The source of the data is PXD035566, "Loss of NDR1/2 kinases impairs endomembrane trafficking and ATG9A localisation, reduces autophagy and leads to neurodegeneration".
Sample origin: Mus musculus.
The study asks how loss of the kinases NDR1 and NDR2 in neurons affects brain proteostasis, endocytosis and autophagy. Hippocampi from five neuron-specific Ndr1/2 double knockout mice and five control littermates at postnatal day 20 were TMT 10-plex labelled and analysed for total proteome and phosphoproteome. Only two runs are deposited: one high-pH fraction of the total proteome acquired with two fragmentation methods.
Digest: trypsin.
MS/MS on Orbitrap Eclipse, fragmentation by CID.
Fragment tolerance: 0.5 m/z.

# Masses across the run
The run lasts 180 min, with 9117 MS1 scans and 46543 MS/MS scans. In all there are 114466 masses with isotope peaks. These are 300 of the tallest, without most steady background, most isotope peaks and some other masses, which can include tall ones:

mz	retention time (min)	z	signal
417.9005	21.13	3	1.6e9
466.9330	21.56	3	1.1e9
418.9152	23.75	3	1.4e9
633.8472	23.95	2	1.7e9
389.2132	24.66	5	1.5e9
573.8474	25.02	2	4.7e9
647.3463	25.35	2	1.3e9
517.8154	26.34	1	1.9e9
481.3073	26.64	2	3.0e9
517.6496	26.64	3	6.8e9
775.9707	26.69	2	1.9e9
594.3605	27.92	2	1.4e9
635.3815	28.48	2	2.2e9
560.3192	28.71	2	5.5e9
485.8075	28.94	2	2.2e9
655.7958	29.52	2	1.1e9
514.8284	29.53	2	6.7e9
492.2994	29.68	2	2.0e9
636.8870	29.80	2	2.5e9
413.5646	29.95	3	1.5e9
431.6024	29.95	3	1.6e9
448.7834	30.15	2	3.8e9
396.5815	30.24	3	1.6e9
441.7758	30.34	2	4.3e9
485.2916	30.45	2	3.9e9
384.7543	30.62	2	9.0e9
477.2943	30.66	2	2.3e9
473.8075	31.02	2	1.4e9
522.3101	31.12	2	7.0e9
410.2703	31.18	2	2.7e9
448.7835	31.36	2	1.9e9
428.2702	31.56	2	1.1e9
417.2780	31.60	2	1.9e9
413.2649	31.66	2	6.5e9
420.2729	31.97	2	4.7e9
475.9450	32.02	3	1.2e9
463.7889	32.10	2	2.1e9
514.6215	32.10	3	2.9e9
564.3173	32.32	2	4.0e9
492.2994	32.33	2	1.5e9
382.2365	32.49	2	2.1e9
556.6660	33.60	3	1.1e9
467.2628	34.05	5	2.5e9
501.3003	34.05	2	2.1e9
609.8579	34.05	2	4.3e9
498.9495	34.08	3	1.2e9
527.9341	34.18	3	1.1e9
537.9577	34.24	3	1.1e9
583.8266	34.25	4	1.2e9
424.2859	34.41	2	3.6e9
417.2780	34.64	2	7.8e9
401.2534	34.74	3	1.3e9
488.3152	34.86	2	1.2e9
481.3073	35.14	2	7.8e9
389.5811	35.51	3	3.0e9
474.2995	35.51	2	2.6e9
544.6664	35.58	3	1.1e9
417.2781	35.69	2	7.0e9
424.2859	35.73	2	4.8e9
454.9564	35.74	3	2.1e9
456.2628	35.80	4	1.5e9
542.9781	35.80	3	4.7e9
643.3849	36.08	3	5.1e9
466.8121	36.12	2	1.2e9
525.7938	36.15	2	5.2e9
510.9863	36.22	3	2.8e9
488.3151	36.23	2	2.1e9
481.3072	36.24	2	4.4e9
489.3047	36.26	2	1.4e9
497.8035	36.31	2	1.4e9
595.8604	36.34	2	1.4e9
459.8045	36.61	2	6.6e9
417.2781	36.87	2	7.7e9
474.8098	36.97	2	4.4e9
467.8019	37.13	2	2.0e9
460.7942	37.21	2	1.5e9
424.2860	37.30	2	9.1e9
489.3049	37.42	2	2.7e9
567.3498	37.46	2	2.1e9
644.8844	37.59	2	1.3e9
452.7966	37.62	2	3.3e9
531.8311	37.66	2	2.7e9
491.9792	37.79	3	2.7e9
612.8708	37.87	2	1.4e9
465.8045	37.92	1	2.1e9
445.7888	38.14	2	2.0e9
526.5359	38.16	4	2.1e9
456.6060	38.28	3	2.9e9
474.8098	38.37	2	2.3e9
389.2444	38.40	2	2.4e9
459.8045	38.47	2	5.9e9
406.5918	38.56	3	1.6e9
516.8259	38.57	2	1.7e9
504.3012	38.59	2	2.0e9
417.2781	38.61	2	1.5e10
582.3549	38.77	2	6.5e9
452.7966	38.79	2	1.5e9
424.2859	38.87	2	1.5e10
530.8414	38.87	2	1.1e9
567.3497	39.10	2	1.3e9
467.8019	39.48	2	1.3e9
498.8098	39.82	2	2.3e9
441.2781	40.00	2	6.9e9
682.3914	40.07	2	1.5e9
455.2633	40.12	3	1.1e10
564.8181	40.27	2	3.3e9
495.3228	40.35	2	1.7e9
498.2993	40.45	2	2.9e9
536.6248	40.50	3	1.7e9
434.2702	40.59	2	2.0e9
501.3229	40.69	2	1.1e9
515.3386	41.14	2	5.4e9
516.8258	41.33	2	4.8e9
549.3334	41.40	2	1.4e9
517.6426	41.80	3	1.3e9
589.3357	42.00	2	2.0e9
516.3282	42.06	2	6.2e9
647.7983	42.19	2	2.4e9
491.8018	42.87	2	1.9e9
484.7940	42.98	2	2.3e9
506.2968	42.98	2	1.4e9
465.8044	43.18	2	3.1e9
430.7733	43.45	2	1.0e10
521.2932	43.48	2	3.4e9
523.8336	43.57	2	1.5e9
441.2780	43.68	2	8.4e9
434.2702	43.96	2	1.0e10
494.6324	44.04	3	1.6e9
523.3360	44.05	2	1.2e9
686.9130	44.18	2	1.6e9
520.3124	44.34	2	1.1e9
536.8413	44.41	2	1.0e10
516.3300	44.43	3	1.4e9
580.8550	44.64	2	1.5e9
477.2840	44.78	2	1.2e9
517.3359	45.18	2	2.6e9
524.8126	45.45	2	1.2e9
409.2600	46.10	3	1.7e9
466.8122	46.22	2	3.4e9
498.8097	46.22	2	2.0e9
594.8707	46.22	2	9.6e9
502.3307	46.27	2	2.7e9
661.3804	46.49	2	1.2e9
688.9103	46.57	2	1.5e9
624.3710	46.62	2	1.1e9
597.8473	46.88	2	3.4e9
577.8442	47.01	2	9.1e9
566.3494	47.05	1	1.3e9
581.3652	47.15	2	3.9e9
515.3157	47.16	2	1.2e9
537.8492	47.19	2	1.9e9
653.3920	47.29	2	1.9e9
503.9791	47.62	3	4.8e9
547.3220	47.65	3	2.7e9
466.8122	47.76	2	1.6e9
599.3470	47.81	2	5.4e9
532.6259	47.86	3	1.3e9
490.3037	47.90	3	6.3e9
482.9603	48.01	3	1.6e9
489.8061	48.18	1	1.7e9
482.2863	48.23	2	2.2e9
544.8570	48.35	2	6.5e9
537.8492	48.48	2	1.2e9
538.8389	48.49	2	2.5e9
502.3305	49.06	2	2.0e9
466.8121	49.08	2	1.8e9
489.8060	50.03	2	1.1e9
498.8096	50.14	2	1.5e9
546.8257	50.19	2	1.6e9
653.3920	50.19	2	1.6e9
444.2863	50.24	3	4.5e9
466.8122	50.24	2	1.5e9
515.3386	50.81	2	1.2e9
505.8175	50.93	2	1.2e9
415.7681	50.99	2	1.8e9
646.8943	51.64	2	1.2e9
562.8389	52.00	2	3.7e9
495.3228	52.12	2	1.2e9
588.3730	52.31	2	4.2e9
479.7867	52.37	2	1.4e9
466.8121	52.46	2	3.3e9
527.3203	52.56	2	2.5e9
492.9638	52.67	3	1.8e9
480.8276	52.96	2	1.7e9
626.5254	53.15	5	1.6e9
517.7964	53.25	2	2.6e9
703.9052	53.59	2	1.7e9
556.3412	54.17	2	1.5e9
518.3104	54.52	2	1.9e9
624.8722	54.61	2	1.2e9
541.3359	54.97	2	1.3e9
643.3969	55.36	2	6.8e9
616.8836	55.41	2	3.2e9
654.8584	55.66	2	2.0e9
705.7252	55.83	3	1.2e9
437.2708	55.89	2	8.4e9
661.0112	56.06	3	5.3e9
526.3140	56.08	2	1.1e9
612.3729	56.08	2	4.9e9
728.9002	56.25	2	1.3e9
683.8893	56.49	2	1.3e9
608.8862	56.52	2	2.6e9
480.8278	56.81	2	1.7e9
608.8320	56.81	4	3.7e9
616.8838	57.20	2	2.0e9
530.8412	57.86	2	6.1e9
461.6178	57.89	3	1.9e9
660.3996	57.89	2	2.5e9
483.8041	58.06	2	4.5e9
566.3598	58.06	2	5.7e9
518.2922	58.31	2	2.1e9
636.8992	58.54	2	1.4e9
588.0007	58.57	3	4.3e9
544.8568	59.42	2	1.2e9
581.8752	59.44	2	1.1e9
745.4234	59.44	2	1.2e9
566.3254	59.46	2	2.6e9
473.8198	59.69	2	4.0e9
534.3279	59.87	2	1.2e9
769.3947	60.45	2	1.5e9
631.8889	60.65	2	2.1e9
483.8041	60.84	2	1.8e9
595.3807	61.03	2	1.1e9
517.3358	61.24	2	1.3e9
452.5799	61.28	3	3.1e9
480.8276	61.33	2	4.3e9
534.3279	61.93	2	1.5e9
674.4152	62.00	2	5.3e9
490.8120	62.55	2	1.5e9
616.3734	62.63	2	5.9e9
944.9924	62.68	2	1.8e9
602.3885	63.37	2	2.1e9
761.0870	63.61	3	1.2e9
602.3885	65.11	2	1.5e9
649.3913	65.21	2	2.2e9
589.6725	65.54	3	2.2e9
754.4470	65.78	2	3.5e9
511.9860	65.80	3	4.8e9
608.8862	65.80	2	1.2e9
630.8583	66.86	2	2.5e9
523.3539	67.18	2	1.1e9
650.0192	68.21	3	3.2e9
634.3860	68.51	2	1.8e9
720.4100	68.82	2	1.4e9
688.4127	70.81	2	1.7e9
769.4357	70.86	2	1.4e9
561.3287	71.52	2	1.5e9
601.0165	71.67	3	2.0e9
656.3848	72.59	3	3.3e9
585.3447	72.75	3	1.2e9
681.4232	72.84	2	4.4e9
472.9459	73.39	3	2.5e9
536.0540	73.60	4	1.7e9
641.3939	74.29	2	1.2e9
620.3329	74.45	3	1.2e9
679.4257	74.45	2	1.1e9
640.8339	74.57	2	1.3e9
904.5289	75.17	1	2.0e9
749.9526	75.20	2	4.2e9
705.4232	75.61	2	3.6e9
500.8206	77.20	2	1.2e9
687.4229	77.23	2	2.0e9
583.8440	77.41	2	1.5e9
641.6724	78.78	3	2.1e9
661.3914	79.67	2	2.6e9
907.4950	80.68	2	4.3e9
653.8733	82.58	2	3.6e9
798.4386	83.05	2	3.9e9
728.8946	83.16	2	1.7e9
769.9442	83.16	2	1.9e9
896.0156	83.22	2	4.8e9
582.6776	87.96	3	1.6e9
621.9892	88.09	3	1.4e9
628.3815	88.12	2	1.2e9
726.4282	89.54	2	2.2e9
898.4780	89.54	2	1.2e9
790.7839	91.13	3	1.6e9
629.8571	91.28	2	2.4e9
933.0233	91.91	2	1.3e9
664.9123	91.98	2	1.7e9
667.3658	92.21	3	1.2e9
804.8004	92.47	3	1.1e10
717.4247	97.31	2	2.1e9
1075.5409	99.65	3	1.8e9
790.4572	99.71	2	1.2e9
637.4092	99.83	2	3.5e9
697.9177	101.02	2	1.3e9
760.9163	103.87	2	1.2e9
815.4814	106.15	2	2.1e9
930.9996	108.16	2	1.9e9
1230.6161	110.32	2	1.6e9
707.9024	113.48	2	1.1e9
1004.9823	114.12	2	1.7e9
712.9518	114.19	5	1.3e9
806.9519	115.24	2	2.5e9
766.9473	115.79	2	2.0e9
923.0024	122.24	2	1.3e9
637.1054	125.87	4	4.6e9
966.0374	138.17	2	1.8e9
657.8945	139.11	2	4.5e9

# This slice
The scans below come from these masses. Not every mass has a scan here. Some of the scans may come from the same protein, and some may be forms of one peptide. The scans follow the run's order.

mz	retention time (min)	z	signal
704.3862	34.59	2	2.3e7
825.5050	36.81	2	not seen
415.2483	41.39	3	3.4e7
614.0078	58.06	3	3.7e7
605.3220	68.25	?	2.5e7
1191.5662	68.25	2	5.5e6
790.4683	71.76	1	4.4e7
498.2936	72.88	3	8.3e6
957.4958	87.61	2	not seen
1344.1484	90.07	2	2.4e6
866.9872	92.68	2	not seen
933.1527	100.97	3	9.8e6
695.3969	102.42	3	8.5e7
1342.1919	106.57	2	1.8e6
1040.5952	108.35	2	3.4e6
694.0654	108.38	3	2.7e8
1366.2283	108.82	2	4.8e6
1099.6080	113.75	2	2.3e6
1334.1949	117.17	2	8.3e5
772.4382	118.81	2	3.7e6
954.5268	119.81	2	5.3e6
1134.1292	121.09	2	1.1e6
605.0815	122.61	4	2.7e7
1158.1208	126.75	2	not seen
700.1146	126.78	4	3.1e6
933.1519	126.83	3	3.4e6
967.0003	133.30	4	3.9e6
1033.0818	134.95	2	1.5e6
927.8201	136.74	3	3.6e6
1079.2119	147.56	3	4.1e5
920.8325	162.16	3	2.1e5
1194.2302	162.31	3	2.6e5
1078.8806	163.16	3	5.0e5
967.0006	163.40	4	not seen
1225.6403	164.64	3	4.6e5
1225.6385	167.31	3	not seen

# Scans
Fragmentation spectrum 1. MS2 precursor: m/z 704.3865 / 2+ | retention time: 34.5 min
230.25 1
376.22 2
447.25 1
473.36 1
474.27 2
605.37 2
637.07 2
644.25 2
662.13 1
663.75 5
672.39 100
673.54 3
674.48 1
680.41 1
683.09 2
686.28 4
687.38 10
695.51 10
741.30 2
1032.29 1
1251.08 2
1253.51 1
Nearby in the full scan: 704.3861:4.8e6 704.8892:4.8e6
Fragment ions: 376.22 (y1), 447.25 (y2), 695.51 (precursor-H2O++)
Rank 1: [TMT6plex]-DM[Oxidation]NQNLAK[TMT6plex]
Estimated probability: 0.90
Source protein: Monofunctional C1-tetrahydrofolate synthase, mitochondrial (Mthfd1l, Q3V3R1)

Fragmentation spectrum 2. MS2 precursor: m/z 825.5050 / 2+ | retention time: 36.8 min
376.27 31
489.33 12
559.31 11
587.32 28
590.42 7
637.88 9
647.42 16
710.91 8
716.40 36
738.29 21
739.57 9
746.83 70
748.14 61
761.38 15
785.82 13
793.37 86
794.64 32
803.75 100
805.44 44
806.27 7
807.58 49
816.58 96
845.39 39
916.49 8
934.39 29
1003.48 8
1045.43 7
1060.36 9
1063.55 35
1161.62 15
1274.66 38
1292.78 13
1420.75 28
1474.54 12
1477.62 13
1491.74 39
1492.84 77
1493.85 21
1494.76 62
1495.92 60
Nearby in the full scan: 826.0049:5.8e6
Fragment ions: 376.27 (y1), 489.33 (y2), 559.31 (a1), 587.32 (b1), 590.42 (y3), 637.88 (b8++), 647.42 (y4), 716.40 (b2), 805.44 (y6), 806.27 (y6 13C), 816.58 (precursor-H2O++), 845.39 (b3), 916.49 (y7-H2O), 934.39 (y7), 1003.48 (b5), 1045.43 (y8-H2O), 1063.55 (y8), 1161.62 (b7), 1274.66 (b8)
Rank 1: [TMT6plex]-K[TMT6plex]EEGTGTLK[TMT6plex]
Estimated probability: 0.99
Source protein: Talin-2 (Tln2, Q71LX4)

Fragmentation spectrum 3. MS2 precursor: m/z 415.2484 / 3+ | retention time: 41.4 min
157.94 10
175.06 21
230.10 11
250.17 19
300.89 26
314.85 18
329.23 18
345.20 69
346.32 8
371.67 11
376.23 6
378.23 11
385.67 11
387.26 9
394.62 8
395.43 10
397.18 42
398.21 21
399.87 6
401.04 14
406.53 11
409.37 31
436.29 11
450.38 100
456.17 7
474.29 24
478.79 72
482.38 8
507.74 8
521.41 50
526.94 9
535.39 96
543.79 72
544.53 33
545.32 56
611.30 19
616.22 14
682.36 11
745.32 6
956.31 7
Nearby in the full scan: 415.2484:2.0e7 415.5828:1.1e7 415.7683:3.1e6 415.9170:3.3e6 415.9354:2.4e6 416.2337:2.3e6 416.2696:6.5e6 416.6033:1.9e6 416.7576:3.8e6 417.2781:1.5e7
Fragment ions: 175.06 (y1), 250.17 (b2++), 314.85 (b3++), 345.20 (y3), 385.67 (b5++), 409.37 (precursor-H2O+++), 450.38 (b6++), 456.17 (y4-H2O), 474.29 (y4), 478.79 (b7++), 482.38 (b2-NH3), 535.39 (b8++), 545.32 (y5), 611.30 (b3-NH3), 616.22 (y6), 682.36 (b4-NH3), 745.32 (y7)
Rank 1: [TMT6plex]-LREAAEGLR
Estimated probability: 0.99
Source protein: Talin-2 (Tln2, Q71LX4) (or a close relative)

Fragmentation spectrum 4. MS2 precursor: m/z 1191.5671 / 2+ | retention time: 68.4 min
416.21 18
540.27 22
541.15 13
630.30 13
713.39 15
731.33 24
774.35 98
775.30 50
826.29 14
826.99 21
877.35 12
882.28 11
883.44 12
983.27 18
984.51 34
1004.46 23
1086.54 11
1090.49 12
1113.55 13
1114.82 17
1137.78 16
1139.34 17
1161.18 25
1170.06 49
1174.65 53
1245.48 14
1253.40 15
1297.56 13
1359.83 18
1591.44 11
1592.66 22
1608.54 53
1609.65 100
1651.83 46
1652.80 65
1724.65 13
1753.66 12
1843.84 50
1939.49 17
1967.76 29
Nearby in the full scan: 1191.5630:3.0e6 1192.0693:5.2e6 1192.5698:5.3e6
Fragment ions: 416.21 (a2), 540.27 (y5), 774.35 (b5), 775.30 (b5 13C), 882.28 (y8), 983.27 (y9), 1591.44 (y14-NH3), 1608.54 (y14)
Rank 1: [TMT6plex]-LTSQDSYNNFTNNNPGNPR
Estimated probability: 0.90
Source protein: BCAS3 microtubule associated cell migration factor (Bcas3, Q8CCN5)

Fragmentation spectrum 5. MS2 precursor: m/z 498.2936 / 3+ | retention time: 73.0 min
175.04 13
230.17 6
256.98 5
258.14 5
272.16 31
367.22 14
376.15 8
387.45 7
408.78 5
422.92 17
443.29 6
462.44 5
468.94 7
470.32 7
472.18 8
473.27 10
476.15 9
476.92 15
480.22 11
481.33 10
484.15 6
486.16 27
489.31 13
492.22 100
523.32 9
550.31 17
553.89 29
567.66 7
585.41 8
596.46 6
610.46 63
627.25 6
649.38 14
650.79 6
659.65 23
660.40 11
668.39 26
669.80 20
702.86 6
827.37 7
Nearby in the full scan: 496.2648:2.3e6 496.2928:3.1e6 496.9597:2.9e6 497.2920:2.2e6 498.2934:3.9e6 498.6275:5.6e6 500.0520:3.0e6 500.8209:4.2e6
Fragment ions: 175.04 (y1), 258.14 (b2++), 387.45 (y3), 422.92 (b5++), 472.18 (b6++), 492.22 (precursor-H2O+++), 550.31 (y4), 553.89 (b7++), 585.41 (b3-NH3), 610.46 (b8++), 649.38 (y5)
Rank 1: [TMT6plex]-ERSLEVYLVR
Estimated probability: 0.99
Source protein: Ubiquitin carboxyl-terminal hydrolase 15 (Usp15, Q8R5H1)

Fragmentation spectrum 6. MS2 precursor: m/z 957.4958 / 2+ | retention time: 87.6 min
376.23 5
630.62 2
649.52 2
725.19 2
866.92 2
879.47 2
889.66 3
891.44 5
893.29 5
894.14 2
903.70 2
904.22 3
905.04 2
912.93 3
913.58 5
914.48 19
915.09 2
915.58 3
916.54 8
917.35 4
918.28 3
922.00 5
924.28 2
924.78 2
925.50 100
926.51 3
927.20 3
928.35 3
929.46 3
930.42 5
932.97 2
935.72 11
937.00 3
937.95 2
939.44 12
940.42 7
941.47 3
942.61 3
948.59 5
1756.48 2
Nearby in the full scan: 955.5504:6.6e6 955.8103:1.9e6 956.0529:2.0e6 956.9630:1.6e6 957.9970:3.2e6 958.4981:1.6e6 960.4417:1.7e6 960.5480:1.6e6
Fragment ions: 376.23 (y1), 649.52 (y3), 891.44 (y5), 948.59 (precursor-H2O++)
Rank 1: [TMT6plex]-M[Oxidation]NQEQFIELC[Carbamidomethyl]K[TMT6plex]
Estimated probability: 0.70
Also possible: anything else (0.30)
Source protein: TBC1 domain family member 9B (Tbc1d9b, Q5SVR0), if the peptide is right

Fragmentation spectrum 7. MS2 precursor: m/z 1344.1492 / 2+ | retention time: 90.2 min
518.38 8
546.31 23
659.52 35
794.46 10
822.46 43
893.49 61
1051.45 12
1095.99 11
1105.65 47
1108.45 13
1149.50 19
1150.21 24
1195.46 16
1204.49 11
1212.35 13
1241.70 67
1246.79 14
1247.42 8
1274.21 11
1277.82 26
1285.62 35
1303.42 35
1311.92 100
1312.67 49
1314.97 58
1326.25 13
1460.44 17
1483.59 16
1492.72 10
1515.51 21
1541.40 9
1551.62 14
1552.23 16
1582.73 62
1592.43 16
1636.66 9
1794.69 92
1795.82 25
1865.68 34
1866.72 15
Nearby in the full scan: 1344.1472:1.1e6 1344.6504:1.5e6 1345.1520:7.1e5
Fragment ions: 518.38 (a4), 546.31 (b4), 659.52 (b5), 794.46 (a6), 822.46 (b6), 893.49 (b7), 1051.45 (y10), 1105.65 (b9), 1108.45 (y11), 1195.46 (y12), 1204.49 (b10), 1483.59 (y15), 1492.72 (b13), 1582.73 (y16), 1636.66 (b15), 1794.69 (y18), 1795.82 (y18 13C), 1865.68 (y19), 1866.72 (y19 13C)
Rank 1: [TMT6plex]-STGALYAPDVC[Carbamidomethyl]GASGPGYGISQSSR
Estimated probability: 0.90
Source protein: Clasp2 protein (Clasp2, B9EJA4)

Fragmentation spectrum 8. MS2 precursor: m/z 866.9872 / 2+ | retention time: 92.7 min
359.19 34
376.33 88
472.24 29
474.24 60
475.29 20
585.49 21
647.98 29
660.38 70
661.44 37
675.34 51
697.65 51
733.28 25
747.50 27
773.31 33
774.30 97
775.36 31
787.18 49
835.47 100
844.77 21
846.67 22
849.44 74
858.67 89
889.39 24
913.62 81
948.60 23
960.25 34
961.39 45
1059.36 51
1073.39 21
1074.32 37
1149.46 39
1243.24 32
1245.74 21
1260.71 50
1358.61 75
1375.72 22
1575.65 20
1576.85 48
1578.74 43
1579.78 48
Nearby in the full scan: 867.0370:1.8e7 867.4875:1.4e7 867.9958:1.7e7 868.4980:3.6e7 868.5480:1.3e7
Fragment ions: 359.19 (b1), 376.33 (y1), 472.24 (y2-NH3), 474.24 (b2), 475.29 (b2 13C), 585.49 (y3-H2O or b3-NH3), 660.38 (y4), 661.44 (y4 13C), 733.28 (b4), 773.31 (y5), 960.25 (b6), 1073.39 (b7)
Rank 1: [TMT6plex]-EDQMQVIGNLK[TMT6plex]
Estimated probability: 0.99
Source protein: Talin-2 (Tln2, Q71LX4)

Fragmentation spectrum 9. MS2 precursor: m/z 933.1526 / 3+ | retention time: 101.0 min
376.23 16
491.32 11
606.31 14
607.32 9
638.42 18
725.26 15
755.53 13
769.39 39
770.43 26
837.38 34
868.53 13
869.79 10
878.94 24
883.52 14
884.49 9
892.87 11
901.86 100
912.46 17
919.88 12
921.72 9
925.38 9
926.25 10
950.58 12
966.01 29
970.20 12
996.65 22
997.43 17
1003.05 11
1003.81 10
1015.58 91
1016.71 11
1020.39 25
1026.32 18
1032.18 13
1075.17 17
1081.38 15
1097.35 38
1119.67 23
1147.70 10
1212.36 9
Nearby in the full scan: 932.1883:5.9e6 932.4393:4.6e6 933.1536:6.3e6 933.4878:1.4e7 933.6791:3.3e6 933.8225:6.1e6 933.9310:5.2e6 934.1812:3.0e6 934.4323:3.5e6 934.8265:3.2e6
Fragment ions: 376.23 (y1), 606.31 (y3), 755.53 (b11++), 769.39 (y4), 837.38 (b12++), 868.53 (y5), 901.86 (b13++), 925.38 (y6), 996.65 (y7), 1119.67 (b8)
Rank 1: [TMT6plex]-VIHIINAEM[Oxidation]ENYEAGVYTEK[TMT6plex]
Estimated probability: 0.99
Source protein: Catenin alpha-2 (Ctnna2, Q61301)

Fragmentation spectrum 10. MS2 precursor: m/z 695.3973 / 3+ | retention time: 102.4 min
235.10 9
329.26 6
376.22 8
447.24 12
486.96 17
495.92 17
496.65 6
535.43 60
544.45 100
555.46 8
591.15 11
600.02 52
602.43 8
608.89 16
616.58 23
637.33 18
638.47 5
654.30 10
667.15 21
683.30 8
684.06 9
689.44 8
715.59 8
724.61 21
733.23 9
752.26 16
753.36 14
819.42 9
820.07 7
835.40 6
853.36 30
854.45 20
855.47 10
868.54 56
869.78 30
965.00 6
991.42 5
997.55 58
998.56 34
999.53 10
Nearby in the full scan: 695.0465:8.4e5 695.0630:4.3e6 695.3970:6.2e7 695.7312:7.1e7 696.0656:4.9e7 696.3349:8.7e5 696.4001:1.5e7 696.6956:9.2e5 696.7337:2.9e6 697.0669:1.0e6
Fragment ions: 329.26 (b1), 376.22 (y1), 447.24 (y2), 495.92 (y6++), 535.43 (y7-H2O++), 544.45 (y7++), 555.46 (b3), 608.89 (y8++), 616.58 (b9++), 637.33 (y3), 638.47 (y3 13C), 654.30 (b4), 667.15 (b10++), 689.44 (precursor-H2O+++), 724.61 (b11++), 752.26 (y4), 819.42 (b12++), 835.40 (y5-H2O), 853.36 (y5), 854.45 (y5 13C), 868.54 (b6), 997.55 (b7), 998.56 (b7 13C)
Rank 1: [TMT6plex]-VLLVVDEPHTDW[Trp->Kynurenin]AK[TMT6plex]
Estimated probability: 0.90
Source protein: Synapsin-2 (Syn2, Q64332)

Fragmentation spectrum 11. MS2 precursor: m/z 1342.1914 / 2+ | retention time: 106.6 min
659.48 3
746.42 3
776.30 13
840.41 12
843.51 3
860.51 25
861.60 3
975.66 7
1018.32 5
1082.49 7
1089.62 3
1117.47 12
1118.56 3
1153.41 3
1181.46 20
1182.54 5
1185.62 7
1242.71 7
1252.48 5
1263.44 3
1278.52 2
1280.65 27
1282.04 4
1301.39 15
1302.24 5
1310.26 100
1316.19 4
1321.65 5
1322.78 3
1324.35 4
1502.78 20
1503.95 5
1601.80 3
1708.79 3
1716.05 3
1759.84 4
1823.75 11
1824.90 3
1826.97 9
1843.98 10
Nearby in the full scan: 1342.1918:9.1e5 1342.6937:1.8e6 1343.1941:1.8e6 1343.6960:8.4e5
Fragment ions: 659.48 (y4), 746.42 (y5), 840.41 (b5), 843.51 (y6-NH3), 860.51 (y6), 861.60 (y6 13C), 975.66 (y7), 1082.49 (b7), 1153.41 (a8), 1181.46 (b8), 1182.54 (b8 13C), 1185.62 (y9), 1242.71 (y10), 1321.65 (y11-H2O), 1502.78 (y12), 1503.95 (y12 13C), 1601.80 (y13), 1708.79 (b13), 1716.05 (y14), 1823.75 (b14), 1824.90 (b14 13C), 1826.97 (y15-NH3), 1843.98 (y15)
Rank 1: [TMT6plex]-YQM[Oxidation]GDQNVYPGPIDNSGLLK[TMT6plex]
Estimated probability: 0.99
Source protein: Ubiquitin carboxyl-terminal hydrolase 15 (Usp15, Q8R5H1)

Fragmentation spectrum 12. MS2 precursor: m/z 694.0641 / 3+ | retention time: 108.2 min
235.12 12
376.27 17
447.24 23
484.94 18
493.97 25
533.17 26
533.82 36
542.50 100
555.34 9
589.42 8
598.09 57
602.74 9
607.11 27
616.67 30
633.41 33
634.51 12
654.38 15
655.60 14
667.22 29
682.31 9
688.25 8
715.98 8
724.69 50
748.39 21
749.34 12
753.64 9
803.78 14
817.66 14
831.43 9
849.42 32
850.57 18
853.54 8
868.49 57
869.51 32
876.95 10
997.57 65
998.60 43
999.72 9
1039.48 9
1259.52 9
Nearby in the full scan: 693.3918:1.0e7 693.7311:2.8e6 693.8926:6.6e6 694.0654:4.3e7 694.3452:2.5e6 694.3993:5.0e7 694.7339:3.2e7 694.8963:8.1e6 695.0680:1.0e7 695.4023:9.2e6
Compared with scan 10, the neutral mass is about 4.00 Da lighter. Recurring here: scan 10's b4, b6, b7, b9++, b10++, b11++, y1 and y2. Shifted by that mass, divided by the ion's charge: scan 10's b12++ to 817.66, y3 to 633.41, y4 to 748.39, y5 to 849.42, y6++ to 493.97.
Fragment ions: 376.27 (y1), 447.24 (y2), 493.97 (y6++), 542.50 (y7++), 555.34 (b3), 607.11 (y8++), 616.67 (b9++), 633.41 (y3), 634.51 (y3 13C), 654.38 (b4), 667.22 (b10++), 688.25 (precursor-H2O+++), 724.69 (b11++), 748.39 (y4), 749.34 (y4 13C), 753.64 (b5), 817.66 (b12++), 831.43 (y5-H2O), 849.42 (y5), 850.57 (y5 13C), 868.49 (b6), 869.51 (b6 13C), 876.95 (y13++), 997.57 (b7), 998.60 (b7 13C)
Rank 1: [TMT6plex]-VLLVVDEPHTDWAK[TMT6plex]
Estimated probability: 0.99
Source protein: Synapsin-2 (Syn2, Q64332)

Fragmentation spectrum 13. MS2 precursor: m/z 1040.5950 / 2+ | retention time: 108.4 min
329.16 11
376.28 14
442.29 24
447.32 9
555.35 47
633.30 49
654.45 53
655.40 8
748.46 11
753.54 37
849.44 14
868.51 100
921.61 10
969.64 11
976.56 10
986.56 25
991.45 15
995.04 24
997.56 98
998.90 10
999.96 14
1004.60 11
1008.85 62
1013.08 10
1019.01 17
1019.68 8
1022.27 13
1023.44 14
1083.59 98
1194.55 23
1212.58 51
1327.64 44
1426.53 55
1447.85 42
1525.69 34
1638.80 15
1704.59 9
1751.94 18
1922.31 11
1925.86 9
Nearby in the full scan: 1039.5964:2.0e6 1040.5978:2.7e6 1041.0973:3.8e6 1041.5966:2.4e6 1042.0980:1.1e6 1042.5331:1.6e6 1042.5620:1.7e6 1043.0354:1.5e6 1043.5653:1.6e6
The same neutral mass as scan 12, at another charge and at about the same time. The peaks in common include that scan's b5, b6, b7, y1, y2, y3, y4 and y5.
Fragment ions: 329.16 (b1), 376.28 (y1), 442.29 (b2), 447.32 (y2), 555.35 (b3), 633.30 (y3), 654.45 (b4), 655.40 (b4 13C), 748.46 (y4), 753.54 (b5), 849.44 (y5), 868.51 (b6), 969.64 (a7), 986.56 (y6), 997.56 (b7), 1083.59 (y7), 1194.55 (y8-H2O), 1212.58 (y8), 1327.64 (y9), 1426.53 (y10), 1447.85 (b11), 1525.69 (y11), 1638.80 (y12), 1751.94 (y13)
Rank 1: [TMT6plex]-VLLVVDEPHTDWAK[TMT6plex]
Estimated probability: 0.99
Source protein: Synapsin-2 (Syn2, Q64332)

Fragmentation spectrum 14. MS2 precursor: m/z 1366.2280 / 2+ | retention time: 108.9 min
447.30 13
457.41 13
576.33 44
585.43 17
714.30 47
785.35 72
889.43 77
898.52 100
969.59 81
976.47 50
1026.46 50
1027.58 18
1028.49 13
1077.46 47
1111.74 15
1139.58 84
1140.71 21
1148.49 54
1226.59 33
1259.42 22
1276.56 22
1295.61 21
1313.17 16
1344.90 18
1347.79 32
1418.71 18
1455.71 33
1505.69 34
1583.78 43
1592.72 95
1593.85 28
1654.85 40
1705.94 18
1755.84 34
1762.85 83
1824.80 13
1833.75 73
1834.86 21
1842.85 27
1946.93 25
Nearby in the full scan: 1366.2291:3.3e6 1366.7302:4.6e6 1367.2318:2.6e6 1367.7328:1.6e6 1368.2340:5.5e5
Fragment ions: 447.30 (y2), 457.41 (b2), 576.33 (y3), 585.43 (b3), 714.30 (b4), 785.35 (b5), 889.43 (y6), 898.52 (b6), 969.59 (b7), 976.47 (y7), 1026.46 (b8), 1027.58 (b8 13C), 1077.46 (y8), 1139.58 (b9), 1140.71 (b9 13C), 1148.49 (y9), 1226.59 (b10), 1276.56 (y10), 1295.61 (b11-H2O), 1347.79 (y11), 1418.71 (y12), 1455.71 (b13), 1505.69 (y13), 1583.78 (b14), 1592.72 (y14), 1593.85 (y14 13C), 1654.85 (b15), 1705.94 (y15), 1755.84 (b16), 1762.85 (y16), 1824.80 (b17-H2O), 1833.75 (y17), 1834.86 (y17 13C), 1842.85 (b17), 1946.93 (y18)
Rank 1: [TMT6plex]-QVQEAIAGISSAAQATSPTDEAK[TMT6plex]
Estimated probability: 0.98
Source protein: Catenin alpha-2 (Ctnna2, Q61301)

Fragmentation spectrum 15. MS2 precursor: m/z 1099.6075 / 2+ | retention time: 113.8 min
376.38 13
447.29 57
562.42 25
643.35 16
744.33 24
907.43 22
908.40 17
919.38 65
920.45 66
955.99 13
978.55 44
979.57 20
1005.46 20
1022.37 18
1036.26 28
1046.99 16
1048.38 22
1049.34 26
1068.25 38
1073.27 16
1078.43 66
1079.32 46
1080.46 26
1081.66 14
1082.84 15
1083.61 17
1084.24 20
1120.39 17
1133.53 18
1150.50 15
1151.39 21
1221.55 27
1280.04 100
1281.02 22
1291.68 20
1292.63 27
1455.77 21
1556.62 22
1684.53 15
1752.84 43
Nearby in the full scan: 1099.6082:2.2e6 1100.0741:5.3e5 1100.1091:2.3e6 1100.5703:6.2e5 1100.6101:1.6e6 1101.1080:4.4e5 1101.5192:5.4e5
Fragment ions: 376.38 (y1), 447.29 (y2), 562.42 (y3), 643.35 (b4), 744.33 (b5), 907.43 (b6), 919.38 (y6), 978.55 (b7), 979.57 (b7 13C), 1048.38 (y7), 1133.53 (b9-NH3), 1150.50 (b9), 1291.68 (y10)
Rank 1: [TMT6plex]-ALTQTYATAEPFIDAK[TMT6plex]
Estimated probability: 0.99
Source protein: Synapsin-2 (Syn2, Q64332)

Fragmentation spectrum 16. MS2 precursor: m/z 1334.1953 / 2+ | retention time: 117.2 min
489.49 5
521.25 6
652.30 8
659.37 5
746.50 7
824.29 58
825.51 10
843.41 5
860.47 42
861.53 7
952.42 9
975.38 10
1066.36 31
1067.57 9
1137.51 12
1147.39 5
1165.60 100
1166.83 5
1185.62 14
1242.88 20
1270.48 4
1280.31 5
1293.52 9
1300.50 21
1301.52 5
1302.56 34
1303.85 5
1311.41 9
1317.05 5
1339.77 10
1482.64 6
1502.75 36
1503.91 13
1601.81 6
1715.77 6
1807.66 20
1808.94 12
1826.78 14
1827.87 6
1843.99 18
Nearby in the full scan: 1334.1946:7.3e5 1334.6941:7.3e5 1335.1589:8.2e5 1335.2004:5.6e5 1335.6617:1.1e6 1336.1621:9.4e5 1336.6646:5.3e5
Relative to scan 11, this peptide measures about 15.99 Da lighter. Shared peaks include scan 11's y5, y6, y7, y9, y12, y13, y14 and y15. Moved by the same mass: scan 11's b5 to 824.29, b7 to 1066.36, b8 to 1165.60, b14 to 1807.66.
Fragment ions: 489.49 (y2), 521.25 (b2), 652.30 (b3), 659.37 (y4), 746.50 (y5), 824.29 (b5), 843.41 (y6-NH3), 860.47 (y6), 861.53 (y6 13C), 952.42 (b6), 975.38 (y7), 1066.36 (b7), 1137.51 (a8), 1147.39 (b8-H2O), 1165.60 (b8), 1185.62 (y9), 1300.50 (a9), 1311.41 (b9-NH3), 1339.77 (y11), 1482.64 (b11), 1502.75 (y12), 1503.91 (y12 13C), 1601.81 (y13), 1715.77 (y14), 1807.66 (b14), 1843.99 (y15)
Rank 1: [TMT6plex]-YQMGDQNVYPGPIDNSGLLK[TMT6plex]
Estimated probability: 0.99
Source protein: Ubiquitin carboxyl-terminal hydrolase 15 (Usp15, Q8R5H1)

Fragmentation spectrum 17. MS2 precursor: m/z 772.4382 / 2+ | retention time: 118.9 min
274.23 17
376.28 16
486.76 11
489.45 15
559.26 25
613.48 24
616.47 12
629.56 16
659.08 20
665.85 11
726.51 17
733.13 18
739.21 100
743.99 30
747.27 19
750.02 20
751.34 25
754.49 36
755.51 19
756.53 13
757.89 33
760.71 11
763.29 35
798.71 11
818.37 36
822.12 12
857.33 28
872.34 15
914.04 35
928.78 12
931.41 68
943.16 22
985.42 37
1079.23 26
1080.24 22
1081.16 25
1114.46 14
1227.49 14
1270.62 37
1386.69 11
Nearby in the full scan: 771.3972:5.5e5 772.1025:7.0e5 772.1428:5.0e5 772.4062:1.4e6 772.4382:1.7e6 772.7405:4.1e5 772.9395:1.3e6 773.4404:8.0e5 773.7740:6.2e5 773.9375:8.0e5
Fragment ions: 274.23 (y2), 559.26 (b3), 613.48 (y5), 616.47 (b4), 726.51 (y6), 747.27 (b5), 763.29 (precursor-H2O++), 818.37 (b6), 931.41 (b7), 985.42 (y9), 1114.46 (y10), 1227.49 (y11), 1270.62 (b10)
Rank 1: [TMT6plex]-SLEGMALPLEVR
Estimated probability: 0.99
Source protein: Disco interacting protein 2 homolog C (Dip2c, E9PWR4)

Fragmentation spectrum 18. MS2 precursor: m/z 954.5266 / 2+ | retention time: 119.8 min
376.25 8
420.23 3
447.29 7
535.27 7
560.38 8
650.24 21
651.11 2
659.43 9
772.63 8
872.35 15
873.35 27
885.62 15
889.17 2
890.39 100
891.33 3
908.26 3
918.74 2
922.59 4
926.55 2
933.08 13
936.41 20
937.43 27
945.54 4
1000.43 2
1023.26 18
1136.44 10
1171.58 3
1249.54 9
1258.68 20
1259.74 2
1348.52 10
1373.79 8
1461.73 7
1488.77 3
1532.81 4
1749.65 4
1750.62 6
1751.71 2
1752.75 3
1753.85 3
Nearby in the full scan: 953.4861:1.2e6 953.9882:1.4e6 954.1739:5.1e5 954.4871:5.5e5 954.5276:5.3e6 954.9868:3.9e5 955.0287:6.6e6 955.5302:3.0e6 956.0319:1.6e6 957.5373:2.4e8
Fragment ions: 376.25 (y1), 420.23 (b1), 447.29 (y2), 535.27 (b2), 560.38 (y3), 650.24 (b3), 651.11 (b3 13C), 659.43 (y4), 772.63 (y5), 885.62 (y6), 890.39 (b6-H2O), 908.26 (b6), 945.54 (precursor-H2O++), 1023.26 (b7), 1136.44 (b8), 1171.58 (y9), 1249.54 (b9), 1258.68 (y10), 1259.74 (y10 13C), 1348.52 (b10), 1373.79 (y11), 1461.73 (b11), 1488.77 (y12), 1532.81 (b12)
Rank 1: [TMT6plex]-W[Trp->Kynurenin]DDSGNDIIVLAK[TMT6plex]
Estimated probability: 0.90
Source protein: Catenin alpha-2 (Ctnna2, Q61301) (or a close relative)

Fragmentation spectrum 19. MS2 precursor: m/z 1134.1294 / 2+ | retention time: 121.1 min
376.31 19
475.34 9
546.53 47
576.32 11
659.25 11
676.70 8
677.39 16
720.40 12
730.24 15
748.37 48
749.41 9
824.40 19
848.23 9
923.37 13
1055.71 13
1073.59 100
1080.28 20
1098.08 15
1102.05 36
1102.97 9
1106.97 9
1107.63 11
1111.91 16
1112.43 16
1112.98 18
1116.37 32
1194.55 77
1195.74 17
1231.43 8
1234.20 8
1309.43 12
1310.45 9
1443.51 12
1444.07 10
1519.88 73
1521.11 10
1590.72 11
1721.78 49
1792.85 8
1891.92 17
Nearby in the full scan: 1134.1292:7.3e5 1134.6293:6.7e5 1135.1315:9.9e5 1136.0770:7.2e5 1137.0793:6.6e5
Fragment ions: 376.31 (y1), 475.34 (y2), 546.53 (y3), 576.32 (b4), 659.25 (b5-H2O), 677.39 (b5), 720.40 (a6), 730.24 (b6-H2O), 748.37 (b6), 749.41 (b6 13C), 824.40 (y5), 923.37 (y6), 1073.59 (b9), 1194.55 (y9), 1195.74 (y9 13C), 1231.43 (b11), 1309.43 (y10), 1310.45 (y10 13C), 1443.51 (b13), 1519.88 (y12), 1590.72 (y13), 1721.78 (b15), 1792.85 (b16), 1891.92 (b17)
Rank 1: [TMT6plex]-TTGSTAPLDASLVYDAVK[TMT6plex]
Estimated probability: 0.99
Source protein: C-Jun-amino-terminal kinase-interacting protein 2 (Mapk8ip2, Q9ERE9)

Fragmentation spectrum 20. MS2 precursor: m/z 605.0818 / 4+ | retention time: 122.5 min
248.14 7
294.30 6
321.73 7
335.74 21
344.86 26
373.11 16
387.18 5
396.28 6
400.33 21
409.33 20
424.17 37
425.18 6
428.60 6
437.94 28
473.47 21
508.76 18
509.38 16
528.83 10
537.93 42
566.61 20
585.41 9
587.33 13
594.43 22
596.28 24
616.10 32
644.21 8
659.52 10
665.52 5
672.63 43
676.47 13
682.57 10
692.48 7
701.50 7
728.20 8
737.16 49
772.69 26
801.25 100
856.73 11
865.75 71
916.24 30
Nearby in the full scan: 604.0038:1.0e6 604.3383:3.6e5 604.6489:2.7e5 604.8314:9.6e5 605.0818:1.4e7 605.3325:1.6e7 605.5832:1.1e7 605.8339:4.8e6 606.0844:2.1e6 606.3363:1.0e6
Fragment ions: 294.30 (y3++), 344.86 (b7++), 473.47 (y2 or b10++), 585.41 (b12-H2O++), 587.33 (y3), 594.43 (b12++), 616.10 (y8++), 644.21 (y4), 701.50 (y5), 737.16 (y10++), 856.73 (y13-H2O++), 865.75 (y13++), 916.24 (b17++)
Rank 1: VLGESMAGISQNAK[TMT6plex]TGGNPK[TMT6plex]
Estimated probability: 0.70
Also possible: anything else (0.30)
Source protein: a variant or close relative of Talin-2 (Tln2, Q71LX4), if the peptide is right

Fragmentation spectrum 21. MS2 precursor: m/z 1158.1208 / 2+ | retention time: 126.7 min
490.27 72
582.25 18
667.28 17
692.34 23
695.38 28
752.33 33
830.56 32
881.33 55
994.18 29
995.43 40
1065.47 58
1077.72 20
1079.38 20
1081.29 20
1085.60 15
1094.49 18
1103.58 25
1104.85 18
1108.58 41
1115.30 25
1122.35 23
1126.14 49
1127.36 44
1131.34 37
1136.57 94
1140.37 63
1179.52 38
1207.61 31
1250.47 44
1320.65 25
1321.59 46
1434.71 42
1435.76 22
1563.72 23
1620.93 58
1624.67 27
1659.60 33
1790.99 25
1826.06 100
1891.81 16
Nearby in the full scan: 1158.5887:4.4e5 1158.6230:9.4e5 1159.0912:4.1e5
Fragment ions: 490.27 (y2), 582.25 (b4), 667.28 (a5), 695.38 (b5), 752.33 (y4 or b6), 881.33 (y5 or b7), 995.43 (y6), 1065.47 (b9), 1108.58 (y7), 1136.57 (b10), 1179.52 (y8), 1207.61 (b11), 1250.47 (y9), 1320.65 (b12), 1321.59 (y10), 1434.71 (y11), 1435.76 (y11 13C), 1563.72 (y12 or b14), 1620.93 (y13), 1790.99 (y15), 1891.81 (y16)
Rank 1: [TMT6plex]-GHTGIGELAAALNEFDNK[TMT6plex]
Estimated probability: 0.99
Source protein: Catenin alpha-2 (Ctnna2, Q61301)

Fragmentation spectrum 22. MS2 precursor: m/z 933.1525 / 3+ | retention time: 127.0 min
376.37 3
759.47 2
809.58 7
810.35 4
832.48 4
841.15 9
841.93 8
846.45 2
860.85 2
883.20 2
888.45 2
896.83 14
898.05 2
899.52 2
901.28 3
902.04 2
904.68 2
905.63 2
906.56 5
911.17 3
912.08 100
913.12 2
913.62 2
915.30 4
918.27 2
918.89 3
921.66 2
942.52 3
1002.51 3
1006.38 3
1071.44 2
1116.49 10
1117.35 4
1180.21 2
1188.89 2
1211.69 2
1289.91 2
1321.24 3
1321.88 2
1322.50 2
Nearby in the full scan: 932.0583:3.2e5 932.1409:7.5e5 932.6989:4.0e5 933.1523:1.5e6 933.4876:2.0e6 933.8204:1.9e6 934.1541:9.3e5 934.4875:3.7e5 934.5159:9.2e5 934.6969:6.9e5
Fragment ions: 376.37 (y1), 832.48 (y12-H2O++), 841.15 (y12++), 896.83 (b13++), 1002.51 (b15++), 1116.49 (b8), 1117.35 (b8 13C)
Rank 1: [TMT6plex]-QIGENETDERFQDVLM[Oxidation]SLAK[TMT6plex]
Estimated probability: 0.90
Source protein: Talin-2 (Tln2, Q71LX4)

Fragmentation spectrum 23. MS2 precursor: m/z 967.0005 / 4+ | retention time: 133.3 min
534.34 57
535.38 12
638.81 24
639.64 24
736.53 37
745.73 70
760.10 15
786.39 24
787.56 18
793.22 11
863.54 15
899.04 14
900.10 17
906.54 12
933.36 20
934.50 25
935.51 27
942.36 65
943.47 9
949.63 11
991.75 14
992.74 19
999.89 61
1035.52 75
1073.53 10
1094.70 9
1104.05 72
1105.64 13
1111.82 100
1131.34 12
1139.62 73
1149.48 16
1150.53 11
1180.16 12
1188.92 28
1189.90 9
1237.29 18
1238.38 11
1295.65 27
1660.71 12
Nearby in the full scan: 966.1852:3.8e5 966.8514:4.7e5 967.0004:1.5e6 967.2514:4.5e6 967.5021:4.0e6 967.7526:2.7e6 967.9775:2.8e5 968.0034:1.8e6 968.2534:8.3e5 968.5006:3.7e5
Fragment ions: 534.34 (y3), 535.38 (y3 13C), 638.81 (y9++), 736.53 (y18+++ or b11-H2O++), 745.73 (y11++ or b11++), 786.39 (b5), 899.04 (b14++), 933.36 (b6), 934.50 (b15++), 942.36 (y15++), 999.89 (y16++), 1035.52 (y17++), 1094.70 (y18-H2O++), 1104.05 (y18++), 1149.48 (b8), 1150.53 (b8 13C), 1188.92 (y20++)
Rank 1: [TMT6plex]-VEQAEFSELNLVAHADGTYAVDMQVLRN[Deamidated]GTK[TMT6plex]
Estimated probability: 0.85
Also possible: anything else (0.15)
Source protein: Synapsin-2 (Syn2, Q64332)

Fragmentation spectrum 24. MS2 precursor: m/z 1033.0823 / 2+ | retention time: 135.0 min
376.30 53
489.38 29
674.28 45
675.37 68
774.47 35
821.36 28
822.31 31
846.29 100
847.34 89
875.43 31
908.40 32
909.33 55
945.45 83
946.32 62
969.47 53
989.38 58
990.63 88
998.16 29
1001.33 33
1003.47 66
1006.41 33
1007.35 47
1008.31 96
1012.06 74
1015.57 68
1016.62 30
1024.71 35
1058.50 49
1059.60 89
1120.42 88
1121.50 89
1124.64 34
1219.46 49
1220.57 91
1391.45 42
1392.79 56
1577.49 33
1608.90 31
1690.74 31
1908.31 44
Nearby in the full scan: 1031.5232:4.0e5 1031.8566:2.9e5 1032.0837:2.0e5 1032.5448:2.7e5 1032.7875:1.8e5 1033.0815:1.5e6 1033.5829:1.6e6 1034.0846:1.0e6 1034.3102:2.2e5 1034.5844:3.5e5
Fragment ions: 376.30 (y1), 489.38 (y2), 674.28 (b4), 675.37 (y4), 821.36 (b5), 846.29 (y6), 908.40 (b6), 945.45 (y7), 946.32 (y7 13C), 989.38 (b7-H2O), 1007.35 (b7), 1058.50 (y8), 1120.42 (b8), 1219.46 (b9), 1391.45 (y11)
Rank 1: [TMT6plex]-DLSEFSVIVGNGEIK[TMT6plex]
Estimated probability: 0.99
Source protein: Kinesin heavy chain isoform 5A (Kif5a, P33175)

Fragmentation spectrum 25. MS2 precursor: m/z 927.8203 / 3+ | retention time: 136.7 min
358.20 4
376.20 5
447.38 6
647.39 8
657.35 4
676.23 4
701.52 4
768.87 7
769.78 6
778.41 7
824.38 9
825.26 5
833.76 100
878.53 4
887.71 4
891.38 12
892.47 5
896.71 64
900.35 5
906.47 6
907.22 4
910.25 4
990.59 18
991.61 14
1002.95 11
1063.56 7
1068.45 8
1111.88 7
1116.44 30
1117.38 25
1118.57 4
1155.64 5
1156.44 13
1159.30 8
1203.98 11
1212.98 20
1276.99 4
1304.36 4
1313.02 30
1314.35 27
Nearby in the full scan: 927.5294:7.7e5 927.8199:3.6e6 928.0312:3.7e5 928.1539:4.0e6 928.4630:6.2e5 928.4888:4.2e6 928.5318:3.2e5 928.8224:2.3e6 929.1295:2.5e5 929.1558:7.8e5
Against scan 22, this peptide measures about 16.00 Da lighter. Shared peaks include that scan's b8, b13++, b15++ and y1.
Fragment ions: 376.20 (y1), 447.38 (y2), 647.39 (y4), 657.35 (b4), 701.52 (b10++), 768.87 (y11++), 778.41 (y5), 824.38 (y12-H2O++), 833.76 (y12++), 891.38 (y6 or y13++), 896.71 (b13++), 900.35 (b6), 990.59 (y7), 991.61 (y7 13C), 1002.95 (b15++), 1068.45 (b16++), 1116.44 (b8), 1117.38 (b8 13C), 1156.44 (y18++), 1212.98 (y19++)
Rank 1: [TMT6plex]-QIGENETDERFQDVLMSLAK[TMT6plex]
Estimated probability: 0.99
Source protein: Talin-2 (Tln2, Q71LX4)

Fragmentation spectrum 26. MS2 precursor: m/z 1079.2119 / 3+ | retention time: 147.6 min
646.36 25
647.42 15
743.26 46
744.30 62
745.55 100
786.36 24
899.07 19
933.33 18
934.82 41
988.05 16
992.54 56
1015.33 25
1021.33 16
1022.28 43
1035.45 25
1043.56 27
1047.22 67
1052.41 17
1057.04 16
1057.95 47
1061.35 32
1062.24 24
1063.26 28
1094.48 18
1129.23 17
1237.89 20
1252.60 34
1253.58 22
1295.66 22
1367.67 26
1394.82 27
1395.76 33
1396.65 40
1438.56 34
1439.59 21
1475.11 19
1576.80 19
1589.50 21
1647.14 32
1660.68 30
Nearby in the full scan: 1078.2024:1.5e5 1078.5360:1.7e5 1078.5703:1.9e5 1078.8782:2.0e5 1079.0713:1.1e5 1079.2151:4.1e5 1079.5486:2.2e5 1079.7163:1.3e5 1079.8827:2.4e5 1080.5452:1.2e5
Relative to scan 23, the neutral mass is about 629.36 Da lighter. Shared peaks include that scan's b5, b6 and b15++.
Fragment ions: 646.36 (y5), 744.30 (y6-NH3), 786.36 (b5), 933.33 (b6), 934.82 (b15++), 992.54 (b16++), 1021.33 (b17++), 1035.45 (y19-NH3++ or y19-H2O++), 1094.48 (y9), 1252.60 (y11), 1253.58 (y11 13C), 1295.66 (b22++), 1367.67 (y12), 1438.56 (y13), 1439.59 (y13 13C), 1475.11 (b25++)
Rank 1: [TMT6plex]-VEQAEFSELN[Deamidated]LVAHADGTYAVDMQVLR
Estimated probability: 0.50
Also possible: [TMT6plex]-VEQAEFSELNLVAHADGTYAVDMQVLR at M+1 (0.05); anything else (0.45)
The 1 Da shift has two readings: isotope or deamidation.
Source protein: Synapsin-2 (Syn2, Q64332), if the peptide is right

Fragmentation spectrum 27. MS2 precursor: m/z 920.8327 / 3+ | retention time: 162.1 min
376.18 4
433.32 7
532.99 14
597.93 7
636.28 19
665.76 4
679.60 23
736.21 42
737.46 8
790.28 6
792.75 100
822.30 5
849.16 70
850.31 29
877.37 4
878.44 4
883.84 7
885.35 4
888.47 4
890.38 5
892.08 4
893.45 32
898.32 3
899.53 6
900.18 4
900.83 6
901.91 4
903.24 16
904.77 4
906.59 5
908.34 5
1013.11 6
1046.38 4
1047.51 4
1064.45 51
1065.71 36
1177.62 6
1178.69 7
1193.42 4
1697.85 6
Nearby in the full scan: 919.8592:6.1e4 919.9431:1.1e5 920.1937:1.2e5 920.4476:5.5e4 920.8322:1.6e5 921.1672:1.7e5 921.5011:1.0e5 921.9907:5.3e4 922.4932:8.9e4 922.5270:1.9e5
Fragment ions: 376.18 (y1), 532.99 (y7++), 597.93 (b8++), 679.60 (b9++), 736.21 (b10++), 792.75 (b11++), 849.16 (b12++), 888.47 (b13-H2O++), 898.32 (y13++), 1064.45 (y7), 1177.62 (y8)
Rank 1: [TMT6plex]-EHLIDELDYILLPTEGW[Trp->Kynurenin]NK[TMT6plex]
Estimated probability: 0.85
Also possible: anything else (0.15)
Source protein: Ubiquitin carboxyl-terminal hydrolase 15 (Usp15, Q8R5H1)

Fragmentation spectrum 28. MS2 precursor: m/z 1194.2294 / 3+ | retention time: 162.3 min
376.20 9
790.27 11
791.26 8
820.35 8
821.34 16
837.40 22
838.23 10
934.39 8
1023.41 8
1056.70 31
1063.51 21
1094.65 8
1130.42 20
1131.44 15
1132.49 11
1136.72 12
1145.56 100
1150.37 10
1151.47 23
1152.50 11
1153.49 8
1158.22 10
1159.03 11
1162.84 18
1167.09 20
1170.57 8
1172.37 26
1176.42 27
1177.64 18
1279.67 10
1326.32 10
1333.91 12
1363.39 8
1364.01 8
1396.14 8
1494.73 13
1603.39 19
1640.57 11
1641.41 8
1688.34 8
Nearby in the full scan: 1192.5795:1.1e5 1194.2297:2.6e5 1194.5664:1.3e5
Fragment ions: 376.20 (y1), 790.27 (b5), 820.35 (y5-NH3), 821.34 (b13++), 837.40 (y5), 838.23 (y5 13C), 1023.41 (y7), 1130.42 (b8), 1131.44 (b8 13C), 1152.50 (y8), 1153.49 (y8 13C), 1176.42 (y18++)
Rank 1: [TMT6plex]-GM[Oxidation]LENPNEPVSDLSYFDC[Carbamidomethyl]IESVMENSK[TMT6plex] at M+2
Estimated probability: 0.85
Also possible: anything else (0.15)
Source protein: Talin-2 (Tln2, Q71LX4)

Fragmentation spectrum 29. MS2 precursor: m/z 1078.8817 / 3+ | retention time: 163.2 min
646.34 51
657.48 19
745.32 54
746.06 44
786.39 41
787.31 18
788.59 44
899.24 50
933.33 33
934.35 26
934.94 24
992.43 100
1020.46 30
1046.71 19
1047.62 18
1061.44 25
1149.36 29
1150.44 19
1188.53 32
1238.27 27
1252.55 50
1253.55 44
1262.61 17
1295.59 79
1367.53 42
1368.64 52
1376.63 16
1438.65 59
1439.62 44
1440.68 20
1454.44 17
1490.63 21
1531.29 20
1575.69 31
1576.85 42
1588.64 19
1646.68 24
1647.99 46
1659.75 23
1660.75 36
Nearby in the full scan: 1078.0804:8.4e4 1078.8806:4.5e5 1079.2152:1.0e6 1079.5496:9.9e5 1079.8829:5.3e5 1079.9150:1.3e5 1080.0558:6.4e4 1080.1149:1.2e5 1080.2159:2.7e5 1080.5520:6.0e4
Against scan 23, this peptide measures about 630.35 Da lighter. Shared peaks include scan 23's b5, b6, b8, b14++ and b15++. Moved by the same mass, divided by the ion's charge: scan 23's y18++ to 788.59 (y14++ here).
Fragment ions: 646.34 (y5), 786.39 (b5), 787.31 (b5 13C), 788.59 (y14++), 899.24 (b14++), 933.33 (b6), 934.94 (b15++), 992.43 (b16++ or a7), 1020.46 (b7 or b17++), 1149.36 (b8), 1150.44 (b8 13C), 1188.53 (b20++), 1252.55 (y11), 1253.55 (y11 13C), 1262.61 (b9), 1295.59 (b22++), 1367.53 (y12), 1376.63 (b10), 1438.65 (y13), 1439.62 (y13 13C), 1575.69 (y14), 1588.64 (b12), 1646.68 (y15), 1659.75 (b13)
Rank 1: [TMT6plex]-VEQAEFSELNLVAHADGTYAVDMQVLR
Estimated probability: 0.99
Source protein: Synapsin-2 (Syn2, Q64332)

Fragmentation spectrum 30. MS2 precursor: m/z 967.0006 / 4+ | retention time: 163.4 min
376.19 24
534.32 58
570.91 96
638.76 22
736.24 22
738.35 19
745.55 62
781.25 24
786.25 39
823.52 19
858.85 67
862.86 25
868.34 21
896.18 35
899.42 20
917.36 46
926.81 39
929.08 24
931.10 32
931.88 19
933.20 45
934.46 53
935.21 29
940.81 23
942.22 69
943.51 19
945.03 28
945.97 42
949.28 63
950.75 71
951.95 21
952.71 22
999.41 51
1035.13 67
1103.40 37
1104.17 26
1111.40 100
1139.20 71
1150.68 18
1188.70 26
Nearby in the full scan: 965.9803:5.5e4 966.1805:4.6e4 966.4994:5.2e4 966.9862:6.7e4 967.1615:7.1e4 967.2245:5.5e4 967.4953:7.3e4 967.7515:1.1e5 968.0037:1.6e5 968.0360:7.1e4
The same precursor as scan 23, but 30 min later. Recurring here: scan 23's b5, b15++, y3, y9++, y15++, y16++, y17++ and y20++.
Fragment ions: 376.19 (y1), 534.32 (y3), 638.76 (y9++), 736.24 (y18+++), 781.25 (y12++), 786.25 (b5), 868.34 (y22+++), 934.46 (b15++), 942.22 (y15++), 949.28 (y24+++), 999.41 (y16++), 1035.13 (y17++), 1103.40 (y18++), 1111.40 (b28+++), 1139.20 (y19++), 1188.70 (y20++)
Rank 1: [TMT6plex]-VEQAEFSELNLVAHADGTYAVDMQVLRN[Deamidated]GTK[TMT6plex]
Estimated probability: 0.95
Source protein: Synapsin-2 (Syn2, Q64332)

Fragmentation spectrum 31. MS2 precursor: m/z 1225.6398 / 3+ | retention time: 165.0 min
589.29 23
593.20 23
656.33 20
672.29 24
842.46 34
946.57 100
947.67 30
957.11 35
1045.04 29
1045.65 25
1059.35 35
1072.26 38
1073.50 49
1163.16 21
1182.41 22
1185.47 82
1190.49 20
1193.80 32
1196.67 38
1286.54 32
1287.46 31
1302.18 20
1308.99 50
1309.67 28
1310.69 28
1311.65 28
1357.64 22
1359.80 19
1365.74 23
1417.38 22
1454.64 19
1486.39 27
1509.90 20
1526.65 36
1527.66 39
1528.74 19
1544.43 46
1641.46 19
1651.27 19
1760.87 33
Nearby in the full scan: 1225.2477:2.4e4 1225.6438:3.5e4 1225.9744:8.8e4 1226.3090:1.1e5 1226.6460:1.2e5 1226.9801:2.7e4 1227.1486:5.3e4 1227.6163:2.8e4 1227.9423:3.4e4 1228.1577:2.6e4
Fragment ions: 589.29 (y3), 593.20 (b9++), 672.29 (b4), 842.46 (b6), 946.57 (y6), 947.67 (y6 13C), 1045.04 (y26+++ or y16++), 1059.35 (y7), 1072.26 (b8), 1185.47 (b9), 1196.67 (y8), 1286.54 (b10), 1287.46 (b10 13C), 1302.18 (y21++), 1308.99 (b22++), 1310.69 (y9), 1311.65 (y9 13C), 1359.80 (y22++), 1417.38 (y23++), 1454.64 (b12-H2O), 1486.39 (b25++), 1526.65 (y11), 1527.66 (y11 13C), 1641.46 (b28-H2O++)
Rank 1: [TMT6plex]-VLTEAVDDITSVDDFLSVSENHILEDVNK[TMT6plex]
Estimated probability: 0.99
Source protein: Catenin alpha-2 (Ctnna2, Q61301)

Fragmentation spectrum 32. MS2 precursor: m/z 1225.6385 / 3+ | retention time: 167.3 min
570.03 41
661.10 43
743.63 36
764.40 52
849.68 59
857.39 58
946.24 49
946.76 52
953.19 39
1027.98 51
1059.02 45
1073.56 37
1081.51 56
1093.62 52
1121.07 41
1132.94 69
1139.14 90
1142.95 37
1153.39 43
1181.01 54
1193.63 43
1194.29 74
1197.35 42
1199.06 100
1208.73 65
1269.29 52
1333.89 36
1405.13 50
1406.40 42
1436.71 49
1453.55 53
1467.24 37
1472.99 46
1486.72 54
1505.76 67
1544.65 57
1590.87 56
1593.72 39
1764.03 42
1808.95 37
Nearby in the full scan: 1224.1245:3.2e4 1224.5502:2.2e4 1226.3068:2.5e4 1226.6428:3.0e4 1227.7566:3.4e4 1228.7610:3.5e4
Fragment ions: 743.63 (b5), 946.76 (y6), 1472.99 (b12), 1486.72 (b25++), 1593.72 (b27++)
Rank 1: [TMT6plex]-VLTEAVDDITSVDDFLSVSENHILEDVNK[TMT6plex]
Estimated probability: 0.90
Source protein: Catenin alpha-2 (Ctnna2, Q61301)

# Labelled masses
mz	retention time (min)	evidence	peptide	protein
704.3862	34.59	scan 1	[TMT6plex]-DM[Oxidation]NQNLAK[TMT6plex]	Mthfd1l
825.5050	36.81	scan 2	[TMT6plex]-K[TMT6plex]EEGTGTLK[TMT6plex]	Tln2
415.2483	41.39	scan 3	[TMT6plex]-LREAAEGLR	Tln2 (or a close relative)
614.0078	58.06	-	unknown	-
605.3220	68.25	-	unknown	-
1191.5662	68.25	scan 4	[TMT6plex]-LTSQDSYNNFTNNNPGNPR	Bcas3
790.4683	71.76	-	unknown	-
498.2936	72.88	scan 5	[TMT6plex]-ERSLEVYLVR	Usp15
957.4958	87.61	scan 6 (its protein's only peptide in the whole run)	[TMT6plex]-M[Oxidation]NQEQFIELC[Carbamidomethyl]K[TMT6plex] (uncertain)	Tbc1d9b, if the peptide is right (rests on one peptide)
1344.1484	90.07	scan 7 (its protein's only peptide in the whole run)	[TMT6plex]-STGALYAPDVC[Carbamidomethyl]GASGPGYGISQSSR	Clasp2 (rests on one peptide)
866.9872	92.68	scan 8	[TMT6plex]-EDQMQVIGNLK[TMT6plex]	Tln2
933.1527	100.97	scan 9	[TMT6plex]-VIHIINAEM[Oxidation]ENYEAGVYTEK[TMT6plex]	Ctnna2
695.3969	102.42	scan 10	[TMT6plex]-VLLVVDEPHTDW[Trp->Kynurenin]AK[TMT6plex]	Syn2
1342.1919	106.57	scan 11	[TMT6plex]-YQM[Oxidation]GDQNVYPGPIDNSGLLK[TMT6plex]	Usp15
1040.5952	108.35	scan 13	[TMT6plex]-VLLVVDEPHTDWAK[TMT6plex]	Syn2
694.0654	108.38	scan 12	[TMT6plex]-VLLVVDEPHTDWAK[TMT6plex]	Syn2
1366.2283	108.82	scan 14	[TMT6plex]-QVQEAIAGISSAAQATSPTDEAK[TMT6plex]	Ctnna2
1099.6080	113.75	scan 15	[TMT6plex]-ALTQTYATAEPFIDAK[TMT6plex]	Syn2
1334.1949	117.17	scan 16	[TMT6plex]-YQMGDQNVYPGPIDNSGLLK[TMT6plex]	Usp15
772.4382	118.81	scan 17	[TMT6plex]-SLEGMALPLEVR	Dip2c
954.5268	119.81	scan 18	[TMT6plex]-W[Trp->Kynurenin]DDSGNDIIVLAK[TMT6plex]	Ctnna2 (or a close relative)
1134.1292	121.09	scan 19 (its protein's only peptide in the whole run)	[TMT6plex]-TTGSTAPLDASLVYDAVK[TMT6plex]	Mapk8ip2 (rests on one peptide)
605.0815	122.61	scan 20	VLGESMAGISQNAK[TMT6plex]TGGNPK[TMT6plex] (uncertain)	a variant or close relative of Tln2, if the peptide is right
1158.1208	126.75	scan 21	[TMT6plex]-GHTGIGELAAALNEFDNK[TMT6plex]	Ctnna2
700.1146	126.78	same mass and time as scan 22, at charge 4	[TMT6plex]-QIGENETDERFQDVLM[Oxidation]SLAK[TMT6plex]	Tln2
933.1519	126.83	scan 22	[TMT6plex]-QIGENETDERFQDVLM[Oxidation]SLAK[TMT6plex]	Tln2
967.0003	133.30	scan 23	[TMT6plex]-VEQAEFSELNLVAHADGTYAVDMQVLRN[Deamidated]GTK[TMT6plex]	Syn2
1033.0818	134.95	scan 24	[TMT6plex]-DLSEFSVIVGNGEIK[TMT6plex]	Kif5a
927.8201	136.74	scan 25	[TMT6plex]-QIGENETDERFQDVLMSLAK[TMT6plex]	Tln2
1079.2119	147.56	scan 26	[TMT6plex]-VEQAEFSELN[Deamidated]LVAHADGTYAVDMQVLR (uncertain)	Syn2, if the peptide is right
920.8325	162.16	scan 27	[TMT6plex]-EHLIDELDYILLPTEGW[Trp->Kynurenin]NK[TMT6plex]	Usp15
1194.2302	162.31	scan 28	[TMT6plex]-GM[Oxidation]LENPNEPVSDLSYFDC[Carbamidomethyl]IESVMENSK[TMT6plex] at M+2	Tln2
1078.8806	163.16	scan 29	[TMT6plex]-VEQAEFSELNLVAHADGTYAVDMQVLR	Syn2
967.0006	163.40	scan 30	[TMT6plex]-VEQAEFSELNLVAHADGTYAVDMQVLRN[Deamidated]GTK[TMT6plex]	Syn2
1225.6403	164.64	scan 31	[TMT6plex]-VLTEAVDDITSVDDFLSVSENHILEDVNK[TMT6plex]	Ctnna2
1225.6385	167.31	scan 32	[TMT6plex]-VLTEAVDDITSVDDFLSVSENHILEDVNK[TMT6plex]	Ctnna2

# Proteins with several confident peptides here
- Scans 2, 3, 8, 22, 25 and 28: 5 peptides of Talin-2 (Tln2, Q71LX4). These scans cover residues 140-148, 658-677, 894-902, 1299-1309 and 1378-1404 of its 2375 residues. 1 of the peptides could also come from a close relative. Scan 20 may belong here too.
- Scans 5, 11, 16 and 27: 3 peptides of Ubiquitin carboxyl-terminal hydrolase 15 (Usp15, Q8R5H1). These scans cover residues 53-72, 81-99 and 473-482 of its 981 residues.
- Scans 9, 14, 18, 21, 31 and 32: 5 peptides of Catenin alpha-2 (Ctnna2, Q61301). These scans cover residues 246-286, 495-523, 550-569 and 704-716 of its 953 residues. 1 of the peptides could also come from a close relative.
- Scans 10, 12, 13, 15, 23, 29 and 30: 4 peptides of Synapsin-2 (Syn2, Q64332). These scans cover residues 116-129, 144-174 and 297-312 of its 586 residues. Scan 26 may belong here too.